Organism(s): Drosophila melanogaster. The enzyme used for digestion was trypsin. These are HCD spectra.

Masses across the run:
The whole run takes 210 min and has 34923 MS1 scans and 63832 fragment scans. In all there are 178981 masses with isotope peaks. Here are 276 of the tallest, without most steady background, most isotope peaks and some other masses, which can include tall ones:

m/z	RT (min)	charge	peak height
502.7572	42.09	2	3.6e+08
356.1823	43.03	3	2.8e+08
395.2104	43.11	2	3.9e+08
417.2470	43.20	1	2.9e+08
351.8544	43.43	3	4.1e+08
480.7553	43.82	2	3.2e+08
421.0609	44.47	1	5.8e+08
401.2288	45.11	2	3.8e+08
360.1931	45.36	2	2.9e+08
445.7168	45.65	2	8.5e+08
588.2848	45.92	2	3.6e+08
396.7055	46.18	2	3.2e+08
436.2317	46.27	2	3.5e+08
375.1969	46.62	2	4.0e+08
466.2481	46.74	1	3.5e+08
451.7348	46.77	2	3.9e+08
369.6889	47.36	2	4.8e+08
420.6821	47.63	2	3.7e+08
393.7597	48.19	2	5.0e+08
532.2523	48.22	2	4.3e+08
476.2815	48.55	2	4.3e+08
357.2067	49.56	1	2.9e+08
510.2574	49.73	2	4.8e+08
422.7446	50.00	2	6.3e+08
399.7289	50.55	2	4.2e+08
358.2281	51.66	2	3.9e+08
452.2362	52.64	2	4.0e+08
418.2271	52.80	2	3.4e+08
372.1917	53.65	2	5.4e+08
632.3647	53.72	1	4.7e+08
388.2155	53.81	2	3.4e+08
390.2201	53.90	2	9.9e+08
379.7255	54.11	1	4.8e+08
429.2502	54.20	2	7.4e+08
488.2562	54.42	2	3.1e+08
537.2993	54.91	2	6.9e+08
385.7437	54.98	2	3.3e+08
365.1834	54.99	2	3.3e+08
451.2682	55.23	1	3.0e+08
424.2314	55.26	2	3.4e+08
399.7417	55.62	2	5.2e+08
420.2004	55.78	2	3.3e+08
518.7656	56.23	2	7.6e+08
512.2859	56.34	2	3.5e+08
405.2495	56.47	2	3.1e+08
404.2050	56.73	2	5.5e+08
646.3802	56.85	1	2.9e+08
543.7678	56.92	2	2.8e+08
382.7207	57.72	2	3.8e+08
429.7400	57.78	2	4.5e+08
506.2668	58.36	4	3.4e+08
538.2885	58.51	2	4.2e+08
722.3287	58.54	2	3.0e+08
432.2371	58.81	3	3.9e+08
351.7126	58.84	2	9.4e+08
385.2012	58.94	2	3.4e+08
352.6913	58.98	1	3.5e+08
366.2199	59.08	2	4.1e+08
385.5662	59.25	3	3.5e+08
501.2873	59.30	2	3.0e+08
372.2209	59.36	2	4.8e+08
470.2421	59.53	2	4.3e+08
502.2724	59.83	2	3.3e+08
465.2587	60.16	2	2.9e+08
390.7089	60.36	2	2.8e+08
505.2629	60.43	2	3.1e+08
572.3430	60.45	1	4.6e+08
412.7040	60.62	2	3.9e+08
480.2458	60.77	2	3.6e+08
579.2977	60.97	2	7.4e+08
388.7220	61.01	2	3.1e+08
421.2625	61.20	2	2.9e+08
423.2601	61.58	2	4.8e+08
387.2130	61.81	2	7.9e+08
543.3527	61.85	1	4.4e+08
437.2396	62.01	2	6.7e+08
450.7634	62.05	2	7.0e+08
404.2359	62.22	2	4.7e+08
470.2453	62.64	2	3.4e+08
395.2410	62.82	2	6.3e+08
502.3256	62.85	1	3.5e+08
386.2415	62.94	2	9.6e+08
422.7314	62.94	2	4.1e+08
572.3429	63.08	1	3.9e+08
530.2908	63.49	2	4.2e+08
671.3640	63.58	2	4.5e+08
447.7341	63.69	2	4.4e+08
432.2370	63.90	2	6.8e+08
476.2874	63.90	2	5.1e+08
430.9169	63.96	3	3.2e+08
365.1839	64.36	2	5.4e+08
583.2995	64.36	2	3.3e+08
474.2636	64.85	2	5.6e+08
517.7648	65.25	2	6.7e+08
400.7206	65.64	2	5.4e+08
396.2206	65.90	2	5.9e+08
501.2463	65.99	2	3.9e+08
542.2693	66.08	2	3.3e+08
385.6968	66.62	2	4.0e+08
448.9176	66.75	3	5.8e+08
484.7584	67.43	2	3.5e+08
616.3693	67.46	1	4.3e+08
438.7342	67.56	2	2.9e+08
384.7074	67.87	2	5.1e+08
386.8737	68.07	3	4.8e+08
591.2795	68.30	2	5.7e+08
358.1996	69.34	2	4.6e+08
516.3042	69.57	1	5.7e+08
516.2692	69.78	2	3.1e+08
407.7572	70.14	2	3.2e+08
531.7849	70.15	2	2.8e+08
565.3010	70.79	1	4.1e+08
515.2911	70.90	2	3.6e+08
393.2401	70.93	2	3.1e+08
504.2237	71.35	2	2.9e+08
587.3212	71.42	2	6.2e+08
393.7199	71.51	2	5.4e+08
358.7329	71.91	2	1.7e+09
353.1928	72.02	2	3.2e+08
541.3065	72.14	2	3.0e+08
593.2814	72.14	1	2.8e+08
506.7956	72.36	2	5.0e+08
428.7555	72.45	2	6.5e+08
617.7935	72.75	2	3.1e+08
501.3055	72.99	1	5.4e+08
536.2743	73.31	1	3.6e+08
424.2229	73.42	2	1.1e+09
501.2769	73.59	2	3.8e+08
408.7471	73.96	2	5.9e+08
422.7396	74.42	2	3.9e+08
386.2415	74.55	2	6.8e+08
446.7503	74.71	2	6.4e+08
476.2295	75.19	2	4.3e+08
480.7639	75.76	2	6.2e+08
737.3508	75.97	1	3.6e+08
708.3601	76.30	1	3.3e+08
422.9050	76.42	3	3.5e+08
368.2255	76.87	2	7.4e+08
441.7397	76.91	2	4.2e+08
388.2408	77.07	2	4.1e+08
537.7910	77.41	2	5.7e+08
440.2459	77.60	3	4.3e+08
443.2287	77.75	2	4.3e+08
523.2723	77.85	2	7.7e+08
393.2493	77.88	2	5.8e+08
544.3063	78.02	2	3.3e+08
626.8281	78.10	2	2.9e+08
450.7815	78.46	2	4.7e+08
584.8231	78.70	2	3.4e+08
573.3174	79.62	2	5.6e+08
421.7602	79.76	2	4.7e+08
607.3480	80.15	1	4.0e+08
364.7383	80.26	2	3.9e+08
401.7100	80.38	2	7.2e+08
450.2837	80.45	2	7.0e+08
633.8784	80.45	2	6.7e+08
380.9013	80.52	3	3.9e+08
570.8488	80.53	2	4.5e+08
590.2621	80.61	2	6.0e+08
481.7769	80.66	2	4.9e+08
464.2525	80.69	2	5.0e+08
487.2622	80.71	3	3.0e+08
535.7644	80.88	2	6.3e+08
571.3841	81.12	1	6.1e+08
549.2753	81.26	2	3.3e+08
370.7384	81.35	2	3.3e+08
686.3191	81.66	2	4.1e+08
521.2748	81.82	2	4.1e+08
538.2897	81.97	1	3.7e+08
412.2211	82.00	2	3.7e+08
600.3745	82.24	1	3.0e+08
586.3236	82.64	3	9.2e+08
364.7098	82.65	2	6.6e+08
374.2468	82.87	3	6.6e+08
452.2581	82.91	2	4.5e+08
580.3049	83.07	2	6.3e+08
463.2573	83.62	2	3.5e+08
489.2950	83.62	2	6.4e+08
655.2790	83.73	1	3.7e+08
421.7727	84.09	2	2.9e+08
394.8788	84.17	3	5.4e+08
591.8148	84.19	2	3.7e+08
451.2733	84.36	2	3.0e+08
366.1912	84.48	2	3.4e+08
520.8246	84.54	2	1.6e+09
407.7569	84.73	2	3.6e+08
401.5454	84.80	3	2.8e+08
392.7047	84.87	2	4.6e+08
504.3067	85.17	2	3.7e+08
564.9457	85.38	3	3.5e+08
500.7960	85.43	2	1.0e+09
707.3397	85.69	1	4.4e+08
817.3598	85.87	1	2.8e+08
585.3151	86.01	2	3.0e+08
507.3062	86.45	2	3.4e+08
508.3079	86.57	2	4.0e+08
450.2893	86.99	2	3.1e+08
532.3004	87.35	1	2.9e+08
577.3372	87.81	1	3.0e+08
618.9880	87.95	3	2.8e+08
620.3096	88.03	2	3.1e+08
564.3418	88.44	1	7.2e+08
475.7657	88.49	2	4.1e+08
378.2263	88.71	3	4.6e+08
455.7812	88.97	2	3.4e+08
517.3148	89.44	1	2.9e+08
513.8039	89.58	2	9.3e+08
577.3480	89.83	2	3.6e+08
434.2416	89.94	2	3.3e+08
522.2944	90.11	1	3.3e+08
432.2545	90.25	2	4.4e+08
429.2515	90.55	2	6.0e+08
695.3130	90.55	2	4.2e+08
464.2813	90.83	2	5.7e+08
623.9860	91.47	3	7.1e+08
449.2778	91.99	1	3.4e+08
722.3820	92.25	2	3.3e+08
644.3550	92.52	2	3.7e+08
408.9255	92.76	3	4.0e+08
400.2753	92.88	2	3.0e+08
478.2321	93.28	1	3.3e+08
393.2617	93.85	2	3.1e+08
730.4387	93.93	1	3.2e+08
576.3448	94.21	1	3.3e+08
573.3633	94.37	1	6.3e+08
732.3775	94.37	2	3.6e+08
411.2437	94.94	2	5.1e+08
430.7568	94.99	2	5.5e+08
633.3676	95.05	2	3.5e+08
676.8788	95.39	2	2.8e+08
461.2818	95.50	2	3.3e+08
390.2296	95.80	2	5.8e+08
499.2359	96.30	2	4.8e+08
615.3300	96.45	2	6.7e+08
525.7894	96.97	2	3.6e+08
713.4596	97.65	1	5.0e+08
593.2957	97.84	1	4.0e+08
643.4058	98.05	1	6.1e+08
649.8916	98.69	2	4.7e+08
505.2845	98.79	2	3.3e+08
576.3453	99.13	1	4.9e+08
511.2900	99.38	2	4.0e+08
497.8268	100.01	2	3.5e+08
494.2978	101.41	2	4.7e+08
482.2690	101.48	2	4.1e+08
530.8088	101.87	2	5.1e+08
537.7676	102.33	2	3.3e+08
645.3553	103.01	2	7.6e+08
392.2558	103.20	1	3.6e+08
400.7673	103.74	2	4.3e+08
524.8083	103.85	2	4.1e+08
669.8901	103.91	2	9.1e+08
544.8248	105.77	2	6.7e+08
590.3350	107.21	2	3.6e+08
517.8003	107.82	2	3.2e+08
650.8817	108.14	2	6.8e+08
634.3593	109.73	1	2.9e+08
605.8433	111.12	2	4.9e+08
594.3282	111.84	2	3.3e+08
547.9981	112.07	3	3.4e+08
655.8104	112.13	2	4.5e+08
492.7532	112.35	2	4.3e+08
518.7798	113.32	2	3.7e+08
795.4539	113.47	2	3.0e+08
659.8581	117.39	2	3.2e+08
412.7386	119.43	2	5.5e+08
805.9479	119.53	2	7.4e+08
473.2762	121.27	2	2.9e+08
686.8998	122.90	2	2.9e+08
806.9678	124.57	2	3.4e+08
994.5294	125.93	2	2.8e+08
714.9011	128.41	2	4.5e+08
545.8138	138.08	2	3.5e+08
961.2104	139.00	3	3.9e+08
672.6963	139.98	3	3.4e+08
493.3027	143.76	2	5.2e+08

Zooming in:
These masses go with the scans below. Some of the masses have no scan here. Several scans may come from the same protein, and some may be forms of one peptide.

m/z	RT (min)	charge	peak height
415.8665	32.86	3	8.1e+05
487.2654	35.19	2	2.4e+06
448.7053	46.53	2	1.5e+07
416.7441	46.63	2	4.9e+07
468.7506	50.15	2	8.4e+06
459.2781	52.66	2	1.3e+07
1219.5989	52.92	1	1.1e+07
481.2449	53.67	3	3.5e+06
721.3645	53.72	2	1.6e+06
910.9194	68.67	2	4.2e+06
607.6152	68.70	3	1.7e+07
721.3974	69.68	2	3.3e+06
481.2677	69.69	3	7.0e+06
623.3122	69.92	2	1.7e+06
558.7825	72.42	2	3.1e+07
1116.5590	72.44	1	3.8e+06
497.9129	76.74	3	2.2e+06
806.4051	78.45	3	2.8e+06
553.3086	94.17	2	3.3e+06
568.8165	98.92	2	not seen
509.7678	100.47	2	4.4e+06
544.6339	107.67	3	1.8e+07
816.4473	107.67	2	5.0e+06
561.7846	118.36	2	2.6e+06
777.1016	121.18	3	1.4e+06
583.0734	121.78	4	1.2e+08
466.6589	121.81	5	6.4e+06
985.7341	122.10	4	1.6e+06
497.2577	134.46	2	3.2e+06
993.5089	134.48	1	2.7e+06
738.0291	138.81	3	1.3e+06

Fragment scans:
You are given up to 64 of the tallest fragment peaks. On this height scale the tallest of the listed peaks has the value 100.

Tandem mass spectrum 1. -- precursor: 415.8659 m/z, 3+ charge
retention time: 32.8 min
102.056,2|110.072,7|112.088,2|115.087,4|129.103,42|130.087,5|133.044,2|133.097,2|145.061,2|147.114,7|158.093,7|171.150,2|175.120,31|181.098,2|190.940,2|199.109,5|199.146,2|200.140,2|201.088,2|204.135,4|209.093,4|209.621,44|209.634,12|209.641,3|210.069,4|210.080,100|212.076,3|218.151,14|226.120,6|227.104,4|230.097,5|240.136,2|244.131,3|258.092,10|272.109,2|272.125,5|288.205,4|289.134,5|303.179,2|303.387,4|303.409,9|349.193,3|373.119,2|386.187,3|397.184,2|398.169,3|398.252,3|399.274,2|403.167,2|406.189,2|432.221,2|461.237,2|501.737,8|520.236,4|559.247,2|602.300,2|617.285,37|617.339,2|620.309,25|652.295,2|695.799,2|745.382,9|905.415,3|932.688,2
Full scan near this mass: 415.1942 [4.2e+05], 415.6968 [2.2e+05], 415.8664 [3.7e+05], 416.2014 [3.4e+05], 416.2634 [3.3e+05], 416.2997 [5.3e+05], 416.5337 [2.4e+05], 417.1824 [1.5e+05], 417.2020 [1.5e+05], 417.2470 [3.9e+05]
Candidate sequences:
* KDPC(cam)KPNAC(cam)R - 0.99
From: GH02741p1 (CG9865(uORF1), B7YZN8)
Annotated peaks: Imm-R-NH3 = 112.088, Imm-C(cam) = 133.044, y1-NH3 = 158.093, y1 = 175.120, b2-H2O = 226.120, b2-NH3 = 227.104, b2 = 244.131, internal DPC(cam) = 373.119, internal PC(cam)K = 386.187, y3 = 406.189, y8²⁺ = 501.737, y4 = 520.236, y9²⁺ = 559.247, y5 = 617.285, y6 = 745.382, y7 = 905.415

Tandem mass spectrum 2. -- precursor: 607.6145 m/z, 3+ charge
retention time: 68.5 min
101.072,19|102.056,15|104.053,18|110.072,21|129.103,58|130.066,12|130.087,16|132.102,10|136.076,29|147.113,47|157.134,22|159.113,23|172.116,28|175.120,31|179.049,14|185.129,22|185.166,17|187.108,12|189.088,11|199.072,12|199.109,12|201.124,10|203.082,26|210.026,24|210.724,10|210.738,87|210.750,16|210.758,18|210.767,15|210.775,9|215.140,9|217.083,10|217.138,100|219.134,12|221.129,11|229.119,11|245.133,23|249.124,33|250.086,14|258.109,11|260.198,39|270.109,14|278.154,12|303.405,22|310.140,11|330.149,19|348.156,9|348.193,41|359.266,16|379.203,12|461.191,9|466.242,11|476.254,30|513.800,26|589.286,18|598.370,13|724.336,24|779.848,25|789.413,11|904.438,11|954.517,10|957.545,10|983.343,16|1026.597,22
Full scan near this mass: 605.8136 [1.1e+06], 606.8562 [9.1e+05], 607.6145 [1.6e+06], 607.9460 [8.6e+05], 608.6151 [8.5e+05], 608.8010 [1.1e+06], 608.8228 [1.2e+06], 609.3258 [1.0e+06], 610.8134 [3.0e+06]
Candidate sequences:
* MIEPTESEDKEELDR - 0.70
From: Glycine cleavage system P protein (Gldc, Q9VH09), if the peptide is right
Annotated peaks: Imm-E = 102.056, Imm-M = 104.053, y1 = 175.120, a2 = 217.138, b2 = 245.133, y12²⁺ = 724.336, y13-H2O²⁺ = 779.848, y6 = 789.413, y7 = 904.438

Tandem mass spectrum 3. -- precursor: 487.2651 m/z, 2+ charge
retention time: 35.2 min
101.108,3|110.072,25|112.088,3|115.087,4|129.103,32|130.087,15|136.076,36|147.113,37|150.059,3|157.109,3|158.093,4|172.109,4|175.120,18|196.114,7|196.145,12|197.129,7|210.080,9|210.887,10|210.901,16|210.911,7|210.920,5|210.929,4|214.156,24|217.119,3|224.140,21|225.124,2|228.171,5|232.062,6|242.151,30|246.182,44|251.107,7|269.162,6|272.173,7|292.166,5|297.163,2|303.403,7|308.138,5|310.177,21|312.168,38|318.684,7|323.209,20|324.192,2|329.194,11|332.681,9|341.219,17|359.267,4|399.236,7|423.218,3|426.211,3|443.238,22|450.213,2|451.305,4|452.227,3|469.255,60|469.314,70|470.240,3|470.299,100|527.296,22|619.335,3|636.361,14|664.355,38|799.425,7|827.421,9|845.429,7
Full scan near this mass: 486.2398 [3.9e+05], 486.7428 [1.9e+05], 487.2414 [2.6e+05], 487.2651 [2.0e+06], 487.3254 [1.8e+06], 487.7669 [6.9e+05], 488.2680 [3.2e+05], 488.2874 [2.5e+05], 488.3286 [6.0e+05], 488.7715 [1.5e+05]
Candidate sequences:
* RLEQHYK - 0.95
From: Glycine cleavage system P protein (Gldc, Q9VH09)
Annotated peaks: Imm-K = 101.108, Imm-H = 110.072, Imm-R-NH3 = 112.088, y1-H2O = 129.103, y1-NH3 = 130.087, Imm-Y = 136.076, y1 = 147.113, y2-H2O = 292.166, y2 = 310.177, b5²⁺ = 332.681, b3 = 399.236, b4 = 527.296, a5 = 636.361, b5 = 664.355, a6 = 799.425, b6 = 827.421

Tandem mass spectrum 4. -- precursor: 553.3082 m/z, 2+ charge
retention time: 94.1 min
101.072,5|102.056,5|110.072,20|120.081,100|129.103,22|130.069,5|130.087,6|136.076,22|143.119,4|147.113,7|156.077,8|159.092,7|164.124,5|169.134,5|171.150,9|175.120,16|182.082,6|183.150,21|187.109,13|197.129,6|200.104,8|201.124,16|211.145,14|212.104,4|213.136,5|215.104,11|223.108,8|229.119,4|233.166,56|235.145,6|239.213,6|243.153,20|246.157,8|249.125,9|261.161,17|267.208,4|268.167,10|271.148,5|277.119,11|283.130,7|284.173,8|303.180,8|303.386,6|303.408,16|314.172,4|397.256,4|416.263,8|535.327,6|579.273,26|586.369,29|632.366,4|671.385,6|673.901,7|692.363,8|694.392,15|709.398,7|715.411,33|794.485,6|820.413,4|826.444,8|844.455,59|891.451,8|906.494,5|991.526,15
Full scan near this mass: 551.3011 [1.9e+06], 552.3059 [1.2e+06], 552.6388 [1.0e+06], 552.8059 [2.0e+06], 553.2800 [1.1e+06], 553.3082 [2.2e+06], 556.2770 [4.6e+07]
Candidate sequences:
* LFEEGLIQR selected as M+1 - 0.99
From: valine--tRNA ligase (ValRS-m, Q9VSR7)
Annotated peaks: Imm-Q = 101.072, Imm-E = 102.056, Imm-F = 120.081, y1 = 175.120, a2 = 233.166, b2-H2O = 243.153, internal FE-CO = 249.125, b2 = 261.161, internal FE = 277.119, y2 = 303.180, y3 = 416.263, y5 = 586.369, y6 = 715.411, y7-H2O = 826.444, y7 = 844.455, y8 = 991.526

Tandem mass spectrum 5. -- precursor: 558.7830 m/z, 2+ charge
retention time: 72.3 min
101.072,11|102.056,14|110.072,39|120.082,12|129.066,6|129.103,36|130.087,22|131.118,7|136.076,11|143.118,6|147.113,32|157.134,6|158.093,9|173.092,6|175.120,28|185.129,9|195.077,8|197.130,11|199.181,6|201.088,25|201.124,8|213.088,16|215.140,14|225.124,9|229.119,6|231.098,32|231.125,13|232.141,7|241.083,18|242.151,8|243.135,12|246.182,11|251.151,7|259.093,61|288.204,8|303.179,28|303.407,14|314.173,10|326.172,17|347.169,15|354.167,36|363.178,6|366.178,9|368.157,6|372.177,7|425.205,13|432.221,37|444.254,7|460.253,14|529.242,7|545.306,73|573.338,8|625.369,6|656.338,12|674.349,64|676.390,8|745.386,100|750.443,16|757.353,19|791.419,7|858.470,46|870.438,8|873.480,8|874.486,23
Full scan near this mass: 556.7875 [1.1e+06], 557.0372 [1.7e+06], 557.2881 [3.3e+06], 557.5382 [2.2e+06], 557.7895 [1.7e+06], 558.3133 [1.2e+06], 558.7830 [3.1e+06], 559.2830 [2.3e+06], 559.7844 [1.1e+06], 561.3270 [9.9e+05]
Candidate sequences:
* EEIAEIEAGR - 0.99
From: Glycine cleavage system P protein (Gldc, Q9VH09)
Annotated peaks: internal AG-CO = 101.072, a1 = 102.056, internal AG = 129.066, internal IA-CO = 157.134, y1-NH3 = 158.093, internal AE-CO = 173.092, y1 = 175.120, internal IA = 185.129, internal AE = 201.088, internal EI-CO = 215.140, internal EI-H2O = 225.124, a2 = 231.098, y2 = 232.141, b2-H2O = 241.083, internal EI = 243.135, b2 = 259.093, y3 = 303.179, internal EIA = 314.173, b3-H2O = 354.167, b3 = 372.177, b4-H2O = 425.205, y4 = 432.221, y5 = 545.306, y6-H2O = 656.338, y6 = 674.349, y7 = 745.386, y8 = 858.470

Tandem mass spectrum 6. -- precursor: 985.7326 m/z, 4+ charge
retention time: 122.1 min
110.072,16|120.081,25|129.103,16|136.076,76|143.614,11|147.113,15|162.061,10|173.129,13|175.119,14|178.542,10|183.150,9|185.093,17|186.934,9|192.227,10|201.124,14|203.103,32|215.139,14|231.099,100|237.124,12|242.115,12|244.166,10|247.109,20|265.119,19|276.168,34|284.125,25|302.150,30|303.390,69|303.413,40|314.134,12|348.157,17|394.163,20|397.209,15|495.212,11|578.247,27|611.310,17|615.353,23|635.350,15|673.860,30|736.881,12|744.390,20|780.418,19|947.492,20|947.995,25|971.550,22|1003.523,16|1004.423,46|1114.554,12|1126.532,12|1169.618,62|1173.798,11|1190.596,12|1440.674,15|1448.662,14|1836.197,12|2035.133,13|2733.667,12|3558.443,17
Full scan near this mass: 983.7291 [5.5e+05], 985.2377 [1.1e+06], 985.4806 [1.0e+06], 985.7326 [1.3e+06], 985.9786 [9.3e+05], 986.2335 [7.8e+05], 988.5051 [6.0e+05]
Candidate sequences:
* TEYTTPGEIVDYDDPPHLPVPEYPVRPDEPLETR selected as M+3 - 0.90
From: Succinate dehydrogenase assembly factor 2-B, mitochondrial (CG12895, A1Z897)
Annotated peaks: Imm-H = 110.072, Imm-Y = 136.076, y1 = 175.119, a2 = 203.103, b2 = 231.099, y2 = 276.168, internal PGE = 284.125, b3 = 394.163, internal PGEI = 397.209, b4 = 495.212, b5-H2O = 578.247, internal PGEIVD = 611.310, y5 = 615.353, y6 = 744.390, y16²⁺ = 947.492, y16²⁺+i = 947.995, y29³⁺ = 1114.554, y20²⁺ = 1169.618

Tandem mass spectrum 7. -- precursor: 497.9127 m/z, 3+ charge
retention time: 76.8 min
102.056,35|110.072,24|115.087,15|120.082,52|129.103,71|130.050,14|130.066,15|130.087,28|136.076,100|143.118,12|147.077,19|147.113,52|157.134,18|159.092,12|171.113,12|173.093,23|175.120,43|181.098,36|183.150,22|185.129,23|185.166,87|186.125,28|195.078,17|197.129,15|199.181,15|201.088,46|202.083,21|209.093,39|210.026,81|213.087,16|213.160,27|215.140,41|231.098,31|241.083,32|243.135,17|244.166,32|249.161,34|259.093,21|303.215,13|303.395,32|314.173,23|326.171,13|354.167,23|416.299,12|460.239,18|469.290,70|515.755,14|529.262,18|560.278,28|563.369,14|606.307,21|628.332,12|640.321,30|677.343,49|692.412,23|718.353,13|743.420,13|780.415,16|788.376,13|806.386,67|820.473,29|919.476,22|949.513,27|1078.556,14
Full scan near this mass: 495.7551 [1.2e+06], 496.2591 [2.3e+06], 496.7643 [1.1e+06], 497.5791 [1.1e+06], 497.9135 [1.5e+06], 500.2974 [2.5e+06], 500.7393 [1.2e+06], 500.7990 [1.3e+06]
Candidate sequences:
* EEIAEIEAGRMDK selected as M+1 - 0.99
From: Glycine cleavage system P protein (Gldc, Q9VH09)
Annotated peaks: a1 = 102.056, y1-H2O = 129.103, y1-NH3 = 130.087, y1 = 147.113, a2 = 231.098, b2-H2O = 241.083, b2 = 259.093, internal EIA = 314.173, b3-H2O = 354.167, y8²⁺ = 460.239, y9-H2O²⁺ = 515.755, y10²⁺ = 560.278, y5 = 606.307, y6 = 677.343, y7-H2O = 788.376, y7 = 806.386, y8 = 919.476

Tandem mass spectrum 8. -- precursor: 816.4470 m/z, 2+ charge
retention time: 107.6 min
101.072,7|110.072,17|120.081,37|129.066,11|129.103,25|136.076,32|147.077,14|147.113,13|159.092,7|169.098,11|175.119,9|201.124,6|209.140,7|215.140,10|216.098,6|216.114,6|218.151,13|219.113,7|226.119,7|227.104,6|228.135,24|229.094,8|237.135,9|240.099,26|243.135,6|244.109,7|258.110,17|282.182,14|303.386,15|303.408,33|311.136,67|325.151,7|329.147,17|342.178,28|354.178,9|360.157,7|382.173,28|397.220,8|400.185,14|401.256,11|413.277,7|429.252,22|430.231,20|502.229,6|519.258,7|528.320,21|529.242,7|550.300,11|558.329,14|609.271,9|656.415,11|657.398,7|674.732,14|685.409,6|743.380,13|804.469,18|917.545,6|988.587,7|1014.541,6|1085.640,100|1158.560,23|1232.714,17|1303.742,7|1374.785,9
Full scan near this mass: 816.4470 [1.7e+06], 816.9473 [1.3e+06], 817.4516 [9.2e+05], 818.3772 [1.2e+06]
Candidate sequences:
* EQAAFPAIFVKPDAK - 0.99
From: Glycine cleavage system P protein (Gldc, Q9VH09)
Annotated peaks: Imm-Q = 101.072, Imm-F = 120.081, y1-H2O = 129.103, y1 = 147.113, internal PA = 169.098, y2-NH3 = 201.124, y2 = 218.151, internal AF = 219.113, b2-H2O = 240.099, b2 = 258.110, internal PAI = 282.182, b3-H2O = 311.136, b3 = 329.147, b4-H2O = 382.173, b4 = 400.185, internal FPAI = 429.252, y4 = 430.231, internal PAIFV = 528.320, b5-H2O = 529.242, y5 = 558.329, internal PAIFVK = 656.415, y6 = 657.398, y7 = 804.469, y8 = 917.545, y9 = 988.587, y10 = 1085.640, y11 = 1232.714, y12 = 1303.742, y13 = 1374.785

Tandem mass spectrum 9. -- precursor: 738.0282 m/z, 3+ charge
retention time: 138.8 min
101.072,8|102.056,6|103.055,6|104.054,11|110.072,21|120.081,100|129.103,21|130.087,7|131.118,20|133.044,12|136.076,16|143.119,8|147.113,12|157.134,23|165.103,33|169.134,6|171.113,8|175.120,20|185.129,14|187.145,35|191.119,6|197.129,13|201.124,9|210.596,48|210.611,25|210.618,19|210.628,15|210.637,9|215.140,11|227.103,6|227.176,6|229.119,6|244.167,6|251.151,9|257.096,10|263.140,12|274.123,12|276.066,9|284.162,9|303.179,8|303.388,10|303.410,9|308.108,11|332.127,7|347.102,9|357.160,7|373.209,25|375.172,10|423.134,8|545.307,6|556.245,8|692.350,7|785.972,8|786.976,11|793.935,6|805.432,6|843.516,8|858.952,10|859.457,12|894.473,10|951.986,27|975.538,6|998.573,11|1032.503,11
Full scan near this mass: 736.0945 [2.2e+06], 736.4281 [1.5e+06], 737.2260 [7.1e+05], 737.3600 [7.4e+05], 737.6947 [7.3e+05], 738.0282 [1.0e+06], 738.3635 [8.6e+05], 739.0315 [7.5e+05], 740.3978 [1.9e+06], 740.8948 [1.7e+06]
Candidate sequences:
* FC(cam)DAMISIREEIAEIEAGR selected as M+2 - 0.85
From: Glycine cleavage system P protein (Gldc, Q9VH09)
Annotated peaks: Imm-E = 102.056, Imm-M = 104.054, Imm-F = 120.081, Imm-C(cam) = 133.044, y1 = 175.120, y3 = 303.179, b2 = 308.108, internal C(cam)DA = 347.102, b3 = 423.134, y5 = 545.307, y15²⁺ = 858.952, y15²⁺+i = 859.457, y16²⁺ = 894.473, y17²⁺ = 951.986

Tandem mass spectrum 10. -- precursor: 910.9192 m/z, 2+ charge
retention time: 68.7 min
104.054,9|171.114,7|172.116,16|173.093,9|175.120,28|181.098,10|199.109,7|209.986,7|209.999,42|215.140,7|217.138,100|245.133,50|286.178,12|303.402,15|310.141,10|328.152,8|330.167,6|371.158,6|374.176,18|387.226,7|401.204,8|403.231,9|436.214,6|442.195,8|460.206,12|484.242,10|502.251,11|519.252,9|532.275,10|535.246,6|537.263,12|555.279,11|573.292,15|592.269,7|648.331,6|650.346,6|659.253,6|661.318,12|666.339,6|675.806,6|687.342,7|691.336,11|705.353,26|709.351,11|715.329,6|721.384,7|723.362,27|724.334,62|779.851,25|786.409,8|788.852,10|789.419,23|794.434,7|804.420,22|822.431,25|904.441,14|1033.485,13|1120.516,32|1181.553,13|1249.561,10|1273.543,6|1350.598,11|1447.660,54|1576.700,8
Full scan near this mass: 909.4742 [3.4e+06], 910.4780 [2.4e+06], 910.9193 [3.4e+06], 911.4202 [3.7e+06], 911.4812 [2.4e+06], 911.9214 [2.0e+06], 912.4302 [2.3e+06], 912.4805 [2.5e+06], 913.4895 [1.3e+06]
Candidate sequences:
* MIEPTESEDKEELDR - 0.99
From: Glycine cleavage system P protein (Gldc, Q9VH09)
Annotated peaks: Imm-M = 104.054, internal PT-CO = 171.114, y1 = 175.120, internal PT-H2O = 181.098, internal PT = 199.109, a2 = 217.138, b2 = 245.133, internal EPT-H2O = 310.141, internal EPT = 328.152, b3 = 374.176, y3 = 403.231, internal SEDK = 460.206, y4 = 532.275, internal PTESED = 659.253, y5 = 661.318, y11²⁺ = 675.806, y12-H2O²⁺ = 715.329, y12²⁺ = 724.334, y13-H2O²⁺ = 779.851, y13²⁺ = 788.852, y6 = 789.419, y7 = 904.441, y8 = 1033.485, y9 = 1120.516, y10 = 1249.561, y11 = 1350.598, y12 = 1447.660, y13 = 1576.700

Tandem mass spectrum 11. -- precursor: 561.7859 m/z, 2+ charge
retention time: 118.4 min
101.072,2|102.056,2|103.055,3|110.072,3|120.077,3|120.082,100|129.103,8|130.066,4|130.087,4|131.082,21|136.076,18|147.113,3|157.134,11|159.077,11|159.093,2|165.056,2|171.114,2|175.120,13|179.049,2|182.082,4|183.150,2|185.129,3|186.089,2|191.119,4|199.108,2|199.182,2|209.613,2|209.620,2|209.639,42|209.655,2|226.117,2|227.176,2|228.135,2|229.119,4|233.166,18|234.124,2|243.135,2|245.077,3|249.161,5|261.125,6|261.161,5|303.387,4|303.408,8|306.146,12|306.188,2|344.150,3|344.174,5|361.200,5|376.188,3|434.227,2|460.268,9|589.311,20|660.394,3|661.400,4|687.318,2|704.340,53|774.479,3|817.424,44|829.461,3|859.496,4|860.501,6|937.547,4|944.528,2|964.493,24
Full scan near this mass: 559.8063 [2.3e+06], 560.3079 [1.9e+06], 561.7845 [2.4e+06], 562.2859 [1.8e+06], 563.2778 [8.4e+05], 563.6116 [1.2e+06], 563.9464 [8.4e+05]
Candidate sequences:
* SAFLDEVWR - 0.99
From: valine--tRNA ligase (ValRS-m, Q9VSR7)
Annotated peaks: Imm-E = 102.056, Imm-F = 120.082, a2 = 131.082, b2 = 159.077, Imm-W = 159.093, y1 = 175.120, internal LD = 229.119, internal FL-CO = 233.166, internal DE = 245.077, internal FL = 261.161, b3 = 306.146, internal DEV = 344.150, y2-NH3 = 344.174, y2 = 361.200, internal FLD = 376.188, y3 = 460.268, y4 = 589.311, y5-NH3 = 687.318, y5 = 704.340, y6 = 817.424, y7 = 964.493

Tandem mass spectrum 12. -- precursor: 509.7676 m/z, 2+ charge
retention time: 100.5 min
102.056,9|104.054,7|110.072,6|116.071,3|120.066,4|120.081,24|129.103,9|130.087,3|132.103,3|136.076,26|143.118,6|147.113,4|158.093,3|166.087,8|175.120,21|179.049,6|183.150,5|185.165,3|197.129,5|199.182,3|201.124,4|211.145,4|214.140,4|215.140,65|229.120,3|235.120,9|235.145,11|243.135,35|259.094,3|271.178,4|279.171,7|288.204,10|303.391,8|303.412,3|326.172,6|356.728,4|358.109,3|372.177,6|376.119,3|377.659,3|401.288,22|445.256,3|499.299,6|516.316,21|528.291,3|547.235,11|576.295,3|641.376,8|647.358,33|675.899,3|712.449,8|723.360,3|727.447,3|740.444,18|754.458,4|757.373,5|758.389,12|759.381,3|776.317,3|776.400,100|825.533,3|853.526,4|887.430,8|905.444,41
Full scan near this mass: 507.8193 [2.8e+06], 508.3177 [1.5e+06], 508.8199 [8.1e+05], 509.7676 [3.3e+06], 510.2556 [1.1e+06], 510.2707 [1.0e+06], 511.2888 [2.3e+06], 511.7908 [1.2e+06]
Candidate sequences:
* LEEMDLLR - 0.99
From: valine--tRNA ligase (ValRS-m, Q9VSR7)
Annotated peaks: Imm-E = 102.056, Imm-M = 104.054, y1-NH3 = 158.093, y1 = 175.120, internal DL-CO = 201.124, a2 = 215.140, internal DL = 229.120, b2 = 243.135, internal EE = 259.094, y2-NH3 = 271.178, y2 = 288.204, internal EMD-H2O = 358.109, b3 = 372.177, internal EMD = 376.119, y3 = 401.288, y4 = 516.316, y5 = 647.358, y6-H2O = 758.389, y6-NH3 = 759.381, y6 = 776.400, y7-H2O = 887.430, y7 = 905.444

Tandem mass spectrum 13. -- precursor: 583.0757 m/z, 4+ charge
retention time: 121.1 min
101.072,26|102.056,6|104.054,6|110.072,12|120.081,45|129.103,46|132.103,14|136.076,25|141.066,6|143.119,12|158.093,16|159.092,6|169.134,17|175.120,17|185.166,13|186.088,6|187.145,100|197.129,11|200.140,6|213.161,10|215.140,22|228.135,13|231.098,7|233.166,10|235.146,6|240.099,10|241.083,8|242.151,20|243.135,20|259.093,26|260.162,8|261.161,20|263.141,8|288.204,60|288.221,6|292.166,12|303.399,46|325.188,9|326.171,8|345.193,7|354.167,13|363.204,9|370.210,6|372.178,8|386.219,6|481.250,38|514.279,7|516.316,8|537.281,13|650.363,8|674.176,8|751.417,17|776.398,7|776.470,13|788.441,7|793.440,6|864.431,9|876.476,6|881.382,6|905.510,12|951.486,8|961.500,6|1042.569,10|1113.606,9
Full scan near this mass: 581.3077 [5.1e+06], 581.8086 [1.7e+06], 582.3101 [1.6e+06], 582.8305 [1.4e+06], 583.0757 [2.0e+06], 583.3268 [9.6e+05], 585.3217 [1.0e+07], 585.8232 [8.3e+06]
Candidate sequences:
* TLYKAPNSQLVAHEFILDIR selected as M+1 - 0.99
From: Glycine cleavage system P protein (Gldc, Q9VH09)
Annotated peaks: Imm-Q = 101.072, Imm-E = 102.056, Imm-H = 110.072, Imm-F = 120.081, Imm-Y = 136.076, y1-NH3 = 158.093, y1 = 175.120, a2 = 187.145, b2-H2O = 197.129, b2 = 215.140, y2 = 288.204, internal YKA = 363.204, y4 = 516.316, y6 = 776.470, b7 = 788.441, y15²⁺ = 876.476, y7 = 905.510, y8 = 1042.569, y9 = 1113.606

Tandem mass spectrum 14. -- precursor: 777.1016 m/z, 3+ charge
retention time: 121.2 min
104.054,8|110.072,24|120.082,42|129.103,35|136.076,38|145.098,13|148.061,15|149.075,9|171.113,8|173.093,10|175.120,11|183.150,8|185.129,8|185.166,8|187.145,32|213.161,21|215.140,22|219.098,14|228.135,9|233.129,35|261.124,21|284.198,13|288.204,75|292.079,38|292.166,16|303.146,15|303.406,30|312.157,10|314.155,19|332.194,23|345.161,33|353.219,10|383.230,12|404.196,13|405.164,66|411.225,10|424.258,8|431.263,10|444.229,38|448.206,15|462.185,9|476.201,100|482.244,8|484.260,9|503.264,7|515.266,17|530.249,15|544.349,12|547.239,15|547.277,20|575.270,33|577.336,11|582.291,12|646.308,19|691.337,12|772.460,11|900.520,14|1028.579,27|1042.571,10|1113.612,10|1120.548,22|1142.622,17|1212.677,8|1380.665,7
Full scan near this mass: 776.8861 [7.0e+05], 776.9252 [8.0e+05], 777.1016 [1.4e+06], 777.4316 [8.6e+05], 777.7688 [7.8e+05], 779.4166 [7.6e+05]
Candidate sequences:
* TLYKAPNSQLVAHEFILDIR selected as M+1 - 0.80
From: Glycine cleavage system P protein (Gldc, Q9VH09), if the peptide is right
Annotated peaks: Imm-H = 110.072, Imm-F = 120.082, Imm-Y = 136.076, y1 = 175.120, a2 = 187.145, b2 = 215.140, internal LVA = 284.198, y2 = 288.204, b5 = 577.336, y8 = 1042.571, y9 = 1113.612, y10 = 1212.677

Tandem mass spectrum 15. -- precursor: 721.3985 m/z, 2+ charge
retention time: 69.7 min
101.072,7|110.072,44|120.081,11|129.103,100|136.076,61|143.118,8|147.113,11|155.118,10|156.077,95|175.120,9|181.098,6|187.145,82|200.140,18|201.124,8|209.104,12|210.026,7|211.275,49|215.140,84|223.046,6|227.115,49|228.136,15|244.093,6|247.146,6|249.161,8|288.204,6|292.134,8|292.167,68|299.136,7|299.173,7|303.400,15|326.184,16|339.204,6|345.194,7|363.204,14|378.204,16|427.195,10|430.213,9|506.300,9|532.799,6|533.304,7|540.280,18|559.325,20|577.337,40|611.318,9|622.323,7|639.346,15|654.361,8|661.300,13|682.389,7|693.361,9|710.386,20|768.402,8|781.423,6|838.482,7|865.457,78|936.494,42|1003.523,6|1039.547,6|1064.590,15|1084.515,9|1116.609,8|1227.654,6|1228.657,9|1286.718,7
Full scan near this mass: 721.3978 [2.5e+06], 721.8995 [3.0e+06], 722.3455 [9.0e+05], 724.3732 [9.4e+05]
Candidate sequences:
* TLYKAPNSQLVAH - 0.99
From: Glycine cleavage system P protein (Gldc, Q9VH09)
Annotated peaks: Imm-Q = 101.072, Imm-H = 110.072, Imm-Y = 136.076, y1 = 156.077, a2 = 187.145, internal KA = 200.140, y2-H2O = 209.104, b2 = 215.140, y2 = 227.115, internal YK = 292.167, internal PNS = 299.136, y3 = 326.184, internal YKA = 363.204, b3 = 378.204, internal PNSQ = 427.195, b4 = 506.300, y10²⁺ = 532.799, y10²⁺+i = 533.304, internal PNSQL = 540.280, b5-H2O = 559.325, b5 = 577.337, internal PNSQLV = 639.346, y6 = 654.361, y7 = 768.402, y8 = 865.457, y9 = 936.494, b9 = 1003.523, y10 = 1064.590, b10 = 1116.609, y11 = 1227.654, b12 = 1286.718

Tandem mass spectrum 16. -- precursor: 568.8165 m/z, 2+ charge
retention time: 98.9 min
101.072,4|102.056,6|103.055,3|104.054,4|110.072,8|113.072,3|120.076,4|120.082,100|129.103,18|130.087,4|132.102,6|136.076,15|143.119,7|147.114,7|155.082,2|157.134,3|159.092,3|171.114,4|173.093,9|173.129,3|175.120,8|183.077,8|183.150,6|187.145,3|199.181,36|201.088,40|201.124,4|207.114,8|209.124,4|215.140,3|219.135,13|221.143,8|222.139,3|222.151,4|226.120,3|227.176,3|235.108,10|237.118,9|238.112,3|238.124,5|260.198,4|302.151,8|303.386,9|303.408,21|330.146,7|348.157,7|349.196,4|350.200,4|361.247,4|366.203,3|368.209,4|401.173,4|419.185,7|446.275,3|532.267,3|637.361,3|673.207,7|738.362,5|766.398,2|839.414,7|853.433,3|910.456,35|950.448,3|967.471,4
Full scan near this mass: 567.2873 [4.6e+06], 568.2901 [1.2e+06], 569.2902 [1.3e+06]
Candidate sequences:
* LIGSEEFTLK - 0.99
From: valine--tRNA ligase (ValRS-m, Q9VSR7)
Annotated peaks: Imm-E = 102.056, Imm-F = 120.082, y1-H2O = 129.103, y1-NH3 = 130.087, y1 = 147.114, a2 = 199.181, b2 = 227.176, y2 = 260.198, y3 = 361.247, y5 = 637.361, y6 = 766.398, y7 = 853.433, y8 = 910.456

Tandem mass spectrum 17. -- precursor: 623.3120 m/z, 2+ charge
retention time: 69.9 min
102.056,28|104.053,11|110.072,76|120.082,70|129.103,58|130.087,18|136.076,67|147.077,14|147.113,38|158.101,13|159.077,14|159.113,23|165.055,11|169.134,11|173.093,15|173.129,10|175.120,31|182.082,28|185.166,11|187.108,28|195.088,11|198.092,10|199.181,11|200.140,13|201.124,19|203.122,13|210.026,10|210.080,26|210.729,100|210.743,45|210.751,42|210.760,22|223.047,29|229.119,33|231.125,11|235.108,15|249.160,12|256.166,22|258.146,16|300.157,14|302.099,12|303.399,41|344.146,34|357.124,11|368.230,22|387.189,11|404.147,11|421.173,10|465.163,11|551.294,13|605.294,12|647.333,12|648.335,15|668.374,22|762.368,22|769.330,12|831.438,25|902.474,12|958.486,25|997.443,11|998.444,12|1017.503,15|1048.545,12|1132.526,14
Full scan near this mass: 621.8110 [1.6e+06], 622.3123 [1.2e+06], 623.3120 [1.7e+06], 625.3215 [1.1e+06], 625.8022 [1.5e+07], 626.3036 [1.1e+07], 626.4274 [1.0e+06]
Candidate sequences:
* IDDAYGDKHLV - 0.99
From: Glycine cleavage system P protein (Gldc, Q9VH09)
Annotated peaks: Imm-H = 110.072, Imm-Y = 136.076, a2 = 201.124, b2 = 229.119, internal DDA = 302.099, b3 = 344.146, y3 = 368.230, internal DDAY = 465.163, y6 = 668.374, y7 = 831.438, y8 = 902.474, b9-H2O = 997.443, b9-H2O+i = 998.444, y9 = 1017.503, y10 = 1132.526

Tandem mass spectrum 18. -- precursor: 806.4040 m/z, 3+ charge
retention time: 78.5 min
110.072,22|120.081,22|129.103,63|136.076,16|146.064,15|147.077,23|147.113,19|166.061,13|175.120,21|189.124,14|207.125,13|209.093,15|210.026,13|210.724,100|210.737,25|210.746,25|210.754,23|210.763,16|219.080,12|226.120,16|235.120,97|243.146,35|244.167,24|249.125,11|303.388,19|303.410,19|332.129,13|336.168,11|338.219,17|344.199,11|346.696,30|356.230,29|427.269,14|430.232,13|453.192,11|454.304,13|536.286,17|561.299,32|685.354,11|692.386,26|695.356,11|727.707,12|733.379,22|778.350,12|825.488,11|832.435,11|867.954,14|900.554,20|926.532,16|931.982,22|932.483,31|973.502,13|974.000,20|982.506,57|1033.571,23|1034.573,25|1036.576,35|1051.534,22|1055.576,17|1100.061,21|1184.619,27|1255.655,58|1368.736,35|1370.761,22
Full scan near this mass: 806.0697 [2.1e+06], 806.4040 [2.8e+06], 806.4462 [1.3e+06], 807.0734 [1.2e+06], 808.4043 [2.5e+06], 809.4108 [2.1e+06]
Candidate sequences:
* MSPHTQAQVISDKWDRPYTR selected as M+1 - 0.90
From: Glycine cleavage system P protein (Gldc, Q9VH09)
Annotated peaks: Imm-H = 110.072, Imm-Y = 136.076, y1 = 175.120, b2 = 219.080, internal PHT = 336.168, y5²⁺ = 346.696, b4 = 453.192, y4 = 536.286, y8²⁺ = 561.299, y5 = 692.386, y18³⁺ = 733.379, y13²⁺ = 832.435, y14²⁺ = 867.954, y15²⁺ = 931.982, y15²⁺+i = 932.483, y16-H2O²⁺ = 973.502, y16-NH3²⁺ = 974.000, y16²⁺ = 982.506

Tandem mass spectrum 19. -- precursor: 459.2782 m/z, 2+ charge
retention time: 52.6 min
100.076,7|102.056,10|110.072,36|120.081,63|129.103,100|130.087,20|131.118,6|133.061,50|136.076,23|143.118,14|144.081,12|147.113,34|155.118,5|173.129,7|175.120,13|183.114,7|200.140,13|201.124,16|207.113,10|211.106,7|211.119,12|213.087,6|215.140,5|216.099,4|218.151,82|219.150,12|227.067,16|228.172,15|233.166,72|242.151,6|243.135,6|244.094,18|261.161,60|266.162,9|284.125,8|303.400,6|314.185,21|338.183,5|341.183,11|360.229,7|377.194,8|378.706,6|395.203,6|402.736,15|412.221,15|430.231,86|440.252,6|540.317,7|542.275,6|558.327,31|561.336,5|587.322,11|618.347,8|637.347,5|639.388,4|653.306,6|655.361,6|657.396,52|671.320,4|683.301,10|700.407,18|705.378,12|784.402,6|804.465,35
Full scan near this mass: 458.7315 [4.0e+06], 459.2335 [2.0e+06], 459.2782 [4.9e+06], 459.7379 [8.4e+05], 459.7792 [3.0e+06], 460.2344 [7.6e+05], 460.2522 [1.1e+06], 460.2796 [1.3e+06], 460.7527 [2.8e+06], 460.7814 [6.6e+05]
Against scan 8, the neutral mass is about 714.34 Da lighter. Shared peaks include that scan's y1, y2, y4, y5, y6 and y7.
Candidate sequences:
* IFVKPDAK - 0.99
From: Glycine cleavage system P protein (Gldc, Q9VH09)
Annotated peaks: Imm-F = 120.081, y1-H2O = 129.103, y1-NH3 = 130.087, y1 = 147.113, y2-H2O = 200.140, y2-NH3 = 201.124, internal PD = 213.087, y2 = 218.151, internal VK = 228.172, a2 = 233.166, b2 = 261.161, internal PDA = 284.125, internal KPD = 341.183, b3 = 360.229, y7²⁺ = 402.736, y4-H2O = 412.221, y4 = 430.231, internal VKPD = 440.252, y5-H2O = 540.317, y5 = 558.327, y6-H2O = 639.388, y6 = 657.396, b6 = 700.407, y7 = 804.465

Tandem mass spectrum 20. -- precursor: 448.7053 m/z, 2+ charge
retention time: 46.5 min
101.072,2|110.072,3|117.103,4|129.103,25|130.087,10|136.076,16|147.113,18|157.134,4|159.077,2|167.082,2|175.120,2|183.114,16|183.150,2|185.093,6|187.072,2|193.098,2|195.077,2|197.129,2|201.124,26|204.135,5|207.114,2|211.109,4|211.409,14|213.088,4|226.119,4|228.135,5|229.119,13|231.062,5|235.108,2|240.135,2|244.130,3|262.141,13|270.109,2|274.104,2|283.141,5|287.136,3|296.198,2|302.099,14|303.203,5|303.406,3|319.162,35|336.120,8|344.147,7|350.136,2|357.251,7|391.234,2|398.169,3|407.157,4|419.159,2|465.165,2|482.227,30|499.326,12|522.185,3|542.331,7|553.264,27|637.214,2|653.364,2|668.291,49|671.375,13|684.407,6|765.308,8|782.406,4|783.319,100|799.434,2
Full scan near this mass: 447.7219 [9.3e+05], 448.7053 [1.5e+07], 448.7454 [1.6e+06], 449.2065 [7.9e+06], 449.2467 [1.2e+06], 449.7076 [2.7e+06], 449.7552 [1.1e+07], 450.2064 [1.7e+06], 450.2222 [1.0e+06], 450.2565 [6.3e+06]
Against scan 17, this peptide measures about 349.21 Da lighter. The peaks in common include that scan's b2 and b3. Moved by the same mass: that scan's y6 to 319.162 (y3 here), y7 to 482.227 (y4 here), y8 to 553.264 (y5 here), y9 to 668.291 (y6 here), y10 to 783.319 (y7 here).
Candidate sequences:
* IDDAYGDK - 0.99
From: Glycine cleavage system P protein (Gldc, Q9VH09)
Annotated peaks: y1-H2O = 129.103, y1-NH3 = 130.087, Imm-Y = 136.076, y1 = 147.113, internal DA-CO = 159.077, internal DA = 187.072, a2 = 201.124, internal AY-CO = 207.114, b2-H2O = 211.109, b2 = 229.119, internal DD = 231.062, internal AY = 235.108, y2-H2O = 244.130, y2 = 262.141, internal DDA = 302.099, y3 = 319.162, internal YGD = 336.120, b3 = 344.147, internal DAY = 350.136, internal DAYG = 407.157, internal DDAY = 465.165, y4 = 482.227, y5 = 553.264, y6 = 668.291, y7-H2O = 765.308, y7 = 783.319
Probable co-eluting peptide: DPGQPVVGK, charge 2, m/z 448.75; its peaks: y2 = 204.135, b2 = 213.088, b3 = 270.109, y3 = 303.203, b4 = 398.169, y5 = 499.326, y7 = 684.407

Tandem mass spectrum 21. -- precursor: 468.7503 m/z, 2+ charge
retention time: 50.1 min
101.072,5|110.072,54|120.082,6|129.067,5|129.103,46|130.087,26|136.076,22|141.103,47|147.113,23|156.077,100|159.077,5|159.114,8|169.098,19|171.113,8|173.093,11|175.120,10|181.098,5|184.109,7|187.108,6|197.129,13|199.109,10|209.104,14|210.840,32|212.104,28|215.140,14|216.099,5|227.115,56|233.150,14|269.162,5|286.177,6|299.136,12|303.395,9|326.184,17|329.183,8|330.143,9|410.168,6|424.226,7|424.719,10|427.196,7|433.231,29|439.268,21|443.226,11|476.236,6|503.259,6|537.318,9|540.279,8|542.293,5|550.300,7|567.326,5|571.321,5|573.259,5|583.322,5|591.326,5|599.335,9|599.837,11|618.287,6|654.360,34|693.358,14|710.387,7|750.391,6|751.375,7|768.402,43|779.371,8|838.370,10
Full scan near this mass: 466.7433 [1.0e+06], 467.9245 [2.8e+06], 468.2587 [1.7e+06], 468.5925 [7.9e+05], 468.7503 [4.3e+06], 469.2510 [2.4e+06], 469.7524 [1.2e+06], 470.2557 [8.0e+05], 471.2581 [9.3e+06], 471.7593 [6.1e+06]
Compared with scan 15, this peptide measures about 505.30 Da lighter. Recurring here: that scan's y1, y2, y3, y6 and y7.
Candidate sequences:
* APNSQLVAH - 0.99
From: Glycine cleavage system P protein (Gldc, Q9VH09)
Annotated peaks: Imm-Q = 101.072, Imm-H = 110.072, a2 = 141.103, y1 = 156.077, b2 = 169.098, internal VA = 171.113, internal PN-CO = 184.109, y2-H2O = 209.104, internal PN = 212.104, internal SQ = 216.099, y2 = 227.115, internal PNS = 299.136, y3 = 326.184, internal SQL = 329.183, internal NSQ = 330.143, y8-H2O²⁺ = 424.226, y8-NH3²⁺ = 424.719, internal PNSQ = 427.196, y8²⁺ = 433.231, y4 = 439.268, internal NSQL = 443.226, internal PNSQL = 540.279, y5-NH3 = 550.300, y5 = 567.326, y6 = 654.360, b7-NH3 = 693.358, b7 = 710.387, y7-H2O = 750.391, y7-NH3 = 751.375, y7 = 768.402

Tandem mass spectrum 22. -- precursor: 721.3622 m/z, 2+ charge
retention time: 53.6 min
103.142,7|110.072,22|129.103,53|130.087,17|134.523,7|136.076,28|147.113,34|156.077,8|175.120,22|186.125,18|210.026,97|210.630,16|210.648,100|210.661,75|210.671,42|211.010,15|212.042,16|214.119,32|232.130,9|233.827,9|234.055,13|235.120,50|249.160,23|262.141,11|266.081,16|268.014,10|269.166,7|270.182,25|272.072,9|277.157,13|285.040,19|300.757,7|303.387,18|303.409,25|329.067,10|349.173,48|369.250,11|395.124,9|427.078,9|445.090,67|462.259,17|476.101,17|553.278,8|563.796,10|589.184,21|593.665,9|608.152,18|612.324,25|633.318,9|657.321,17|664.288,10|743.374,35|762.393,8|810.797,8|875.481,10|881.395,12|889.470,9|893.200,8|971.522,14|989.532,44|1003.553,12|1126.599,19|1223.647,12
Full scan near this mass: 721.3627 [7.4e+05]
Candidate sequences:
* MSPHTQAQVISDK - 0.99
From: Glycine cleavage system P protein (Gldc, Q9VH09)
Annotated peaks: Imm-H = 110.072, y1-H2O = 129.103, y1-NH3 = 130.087, y1 = 147.113, y2 = 262.141, y3 = 349.173, y4 = 462.259, y10²⁺ = 563.796, y11²⁺ = 612.324, b6-H2O = 664.288, b8 = 881.395, y9-H2O = 971.522, y9 = 989.532, y10 = 1126.599, y11 = 1223.647

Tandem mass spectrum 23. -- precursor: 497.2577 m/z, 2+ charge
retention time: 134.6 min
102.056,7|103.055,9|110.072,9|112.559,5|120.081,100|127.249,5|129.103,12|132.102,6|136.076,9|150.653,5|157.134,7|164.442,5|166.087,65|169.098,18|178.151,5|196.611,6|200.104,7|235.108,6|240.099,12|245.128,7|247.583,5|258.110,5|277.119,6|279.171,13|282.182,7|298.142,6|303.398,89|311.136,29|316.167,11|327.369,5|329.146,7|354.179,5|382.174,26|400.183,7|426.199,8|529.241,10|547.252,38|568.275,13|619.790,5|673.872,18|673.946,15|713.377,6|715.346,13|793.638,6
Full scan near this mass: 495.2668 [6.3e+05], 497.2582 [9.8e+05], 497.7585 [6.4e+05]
Compared with scan 8, the neutral mass is about 638.38 Da lighter. Shared peaks include that scan's b2, b3 and b4. Shifted by that mass: scan 8's y7 to 166.087 (y1 here), y8 to 279.171 (y2 here).
Candidate sequences:
* EQAAFPAIF - 0.99
From: Glycine cleavage system P protein (Gldc, Q9VH09)
Annotated peaks: a1 = 102.056, Imm-F = 120.081, y1 = 166.087, internal PA = 169.098, internal QA = 200.104, b2-H2O = 240.099, internal FP = 245.128, b2 = 258.110, y2 = 279.171, internal PAI = 282.182, b3-H2O = 311.136, internal AFP = 316.167, b3 = 329.146, b4-H2O = 382.174, b4 = 400.183, b5-H2O = 529.241, b5 = 547.252, b7 = 715.346

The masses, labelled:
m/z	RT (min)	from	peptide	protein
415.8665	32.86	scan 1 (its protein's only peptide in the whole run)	KDPC(cam)KPNAC(cam)R	GH02741p1 (B7YZN8) (rests on one peptide)
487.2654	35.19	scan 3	RLEQHYK	Gldc
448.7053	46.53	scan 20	IDDAYGDK	Gldc
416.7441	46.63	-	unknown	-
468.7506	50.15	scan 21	APNSQLVAH	Gldc
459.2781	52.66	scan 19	IFVKPDAK	Gldc
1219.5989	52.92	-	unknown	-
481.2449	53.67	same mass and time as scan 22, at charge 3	MSPHTQAQVISDK	Gldc
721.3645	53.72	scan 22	MSPHTQAQVISDK	Gldc
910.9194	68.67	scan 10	MIEPTESEDKEELDR	Gldc
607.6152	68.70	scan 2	MIEPTESEDKEELDR (uncertain)	Gldc, if the peptide is right
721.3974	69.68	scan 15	TLYKAPNSQLVAH	Gldc
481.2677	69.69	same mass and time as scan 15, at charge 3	TLYKAPNSQLVAH	Gldc
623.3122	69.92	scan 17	IDDAYGDKHLV	Gldc
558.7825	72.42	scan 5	EEIAEIEAGR	Gldc
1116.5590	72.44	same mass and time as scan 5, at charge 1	EEIAEIEAGR	Gldc
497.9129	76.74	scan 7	EEIAEIEAGRMDK selected as M+1	Gldc
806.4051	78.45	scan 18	MSPHTQAQVISDKWDRPYTR selected as M+1	Gldc
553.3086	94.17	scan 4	LFEEGLIQR selected as M+1	ValRS-m
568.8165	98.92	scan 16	LIGSEEFTLK	ValRS-m
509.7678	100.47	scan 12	LEEMDLLR	ValRS-m
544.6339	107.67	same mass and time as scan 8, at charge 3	EQAAFPAIFVKPDAK	Gldc
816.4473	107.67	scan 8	EQAAFPAIFVKPDAK	Gldc
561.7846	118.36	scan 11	SAFLDEVWR	ValRS-m
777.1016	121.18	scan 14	TLYKAPNSQLVAHEFILDIR selected as M+1 (uncertain)	Gldc, if the peptide is right
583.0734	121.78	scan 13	TLYKAPNSQLVAHEFILDIR selected as M+1	Gldc
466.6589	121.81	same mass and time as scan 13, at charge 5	TLYKAPNSQLVAHEFILDIR selected as M+1	Gldc
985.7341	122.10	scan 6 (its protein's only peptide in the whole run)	TEYTTPGEIVDYDDPPHLPVPEYPVRPDEPLETR selected as M+3	CG12895 (rests on one peptide)
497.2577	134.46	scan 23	EQAAFPAIF	Gldc
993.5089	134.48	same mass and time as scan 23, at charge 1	EQAAFPAIF	Gldc
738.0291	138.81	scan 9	FC(cam)DAMISIREEIAEIEAGR selected as M+2	Gldc

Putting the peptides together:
- Scans 3, 5, 7, 8, 9, 10, 13, 15, 17, 18, 19, 20, 21, 22 and 23: 15 peptides of Glycine cleavage system P protein (Gldc, Q9VH09). These scans cover residues 818-844, 880-916, 923-957 and 965-975 of its 985 residues. Scans 2 and 14 may belong here too.
- Scans 4, 11, 12 and 16: 4 peptides of valine--tRNA ligase (ValRS-m, Q9VSR7). These scans cover residues 148-156, 200-208, 390-397 and 507-516 of its 994 residues.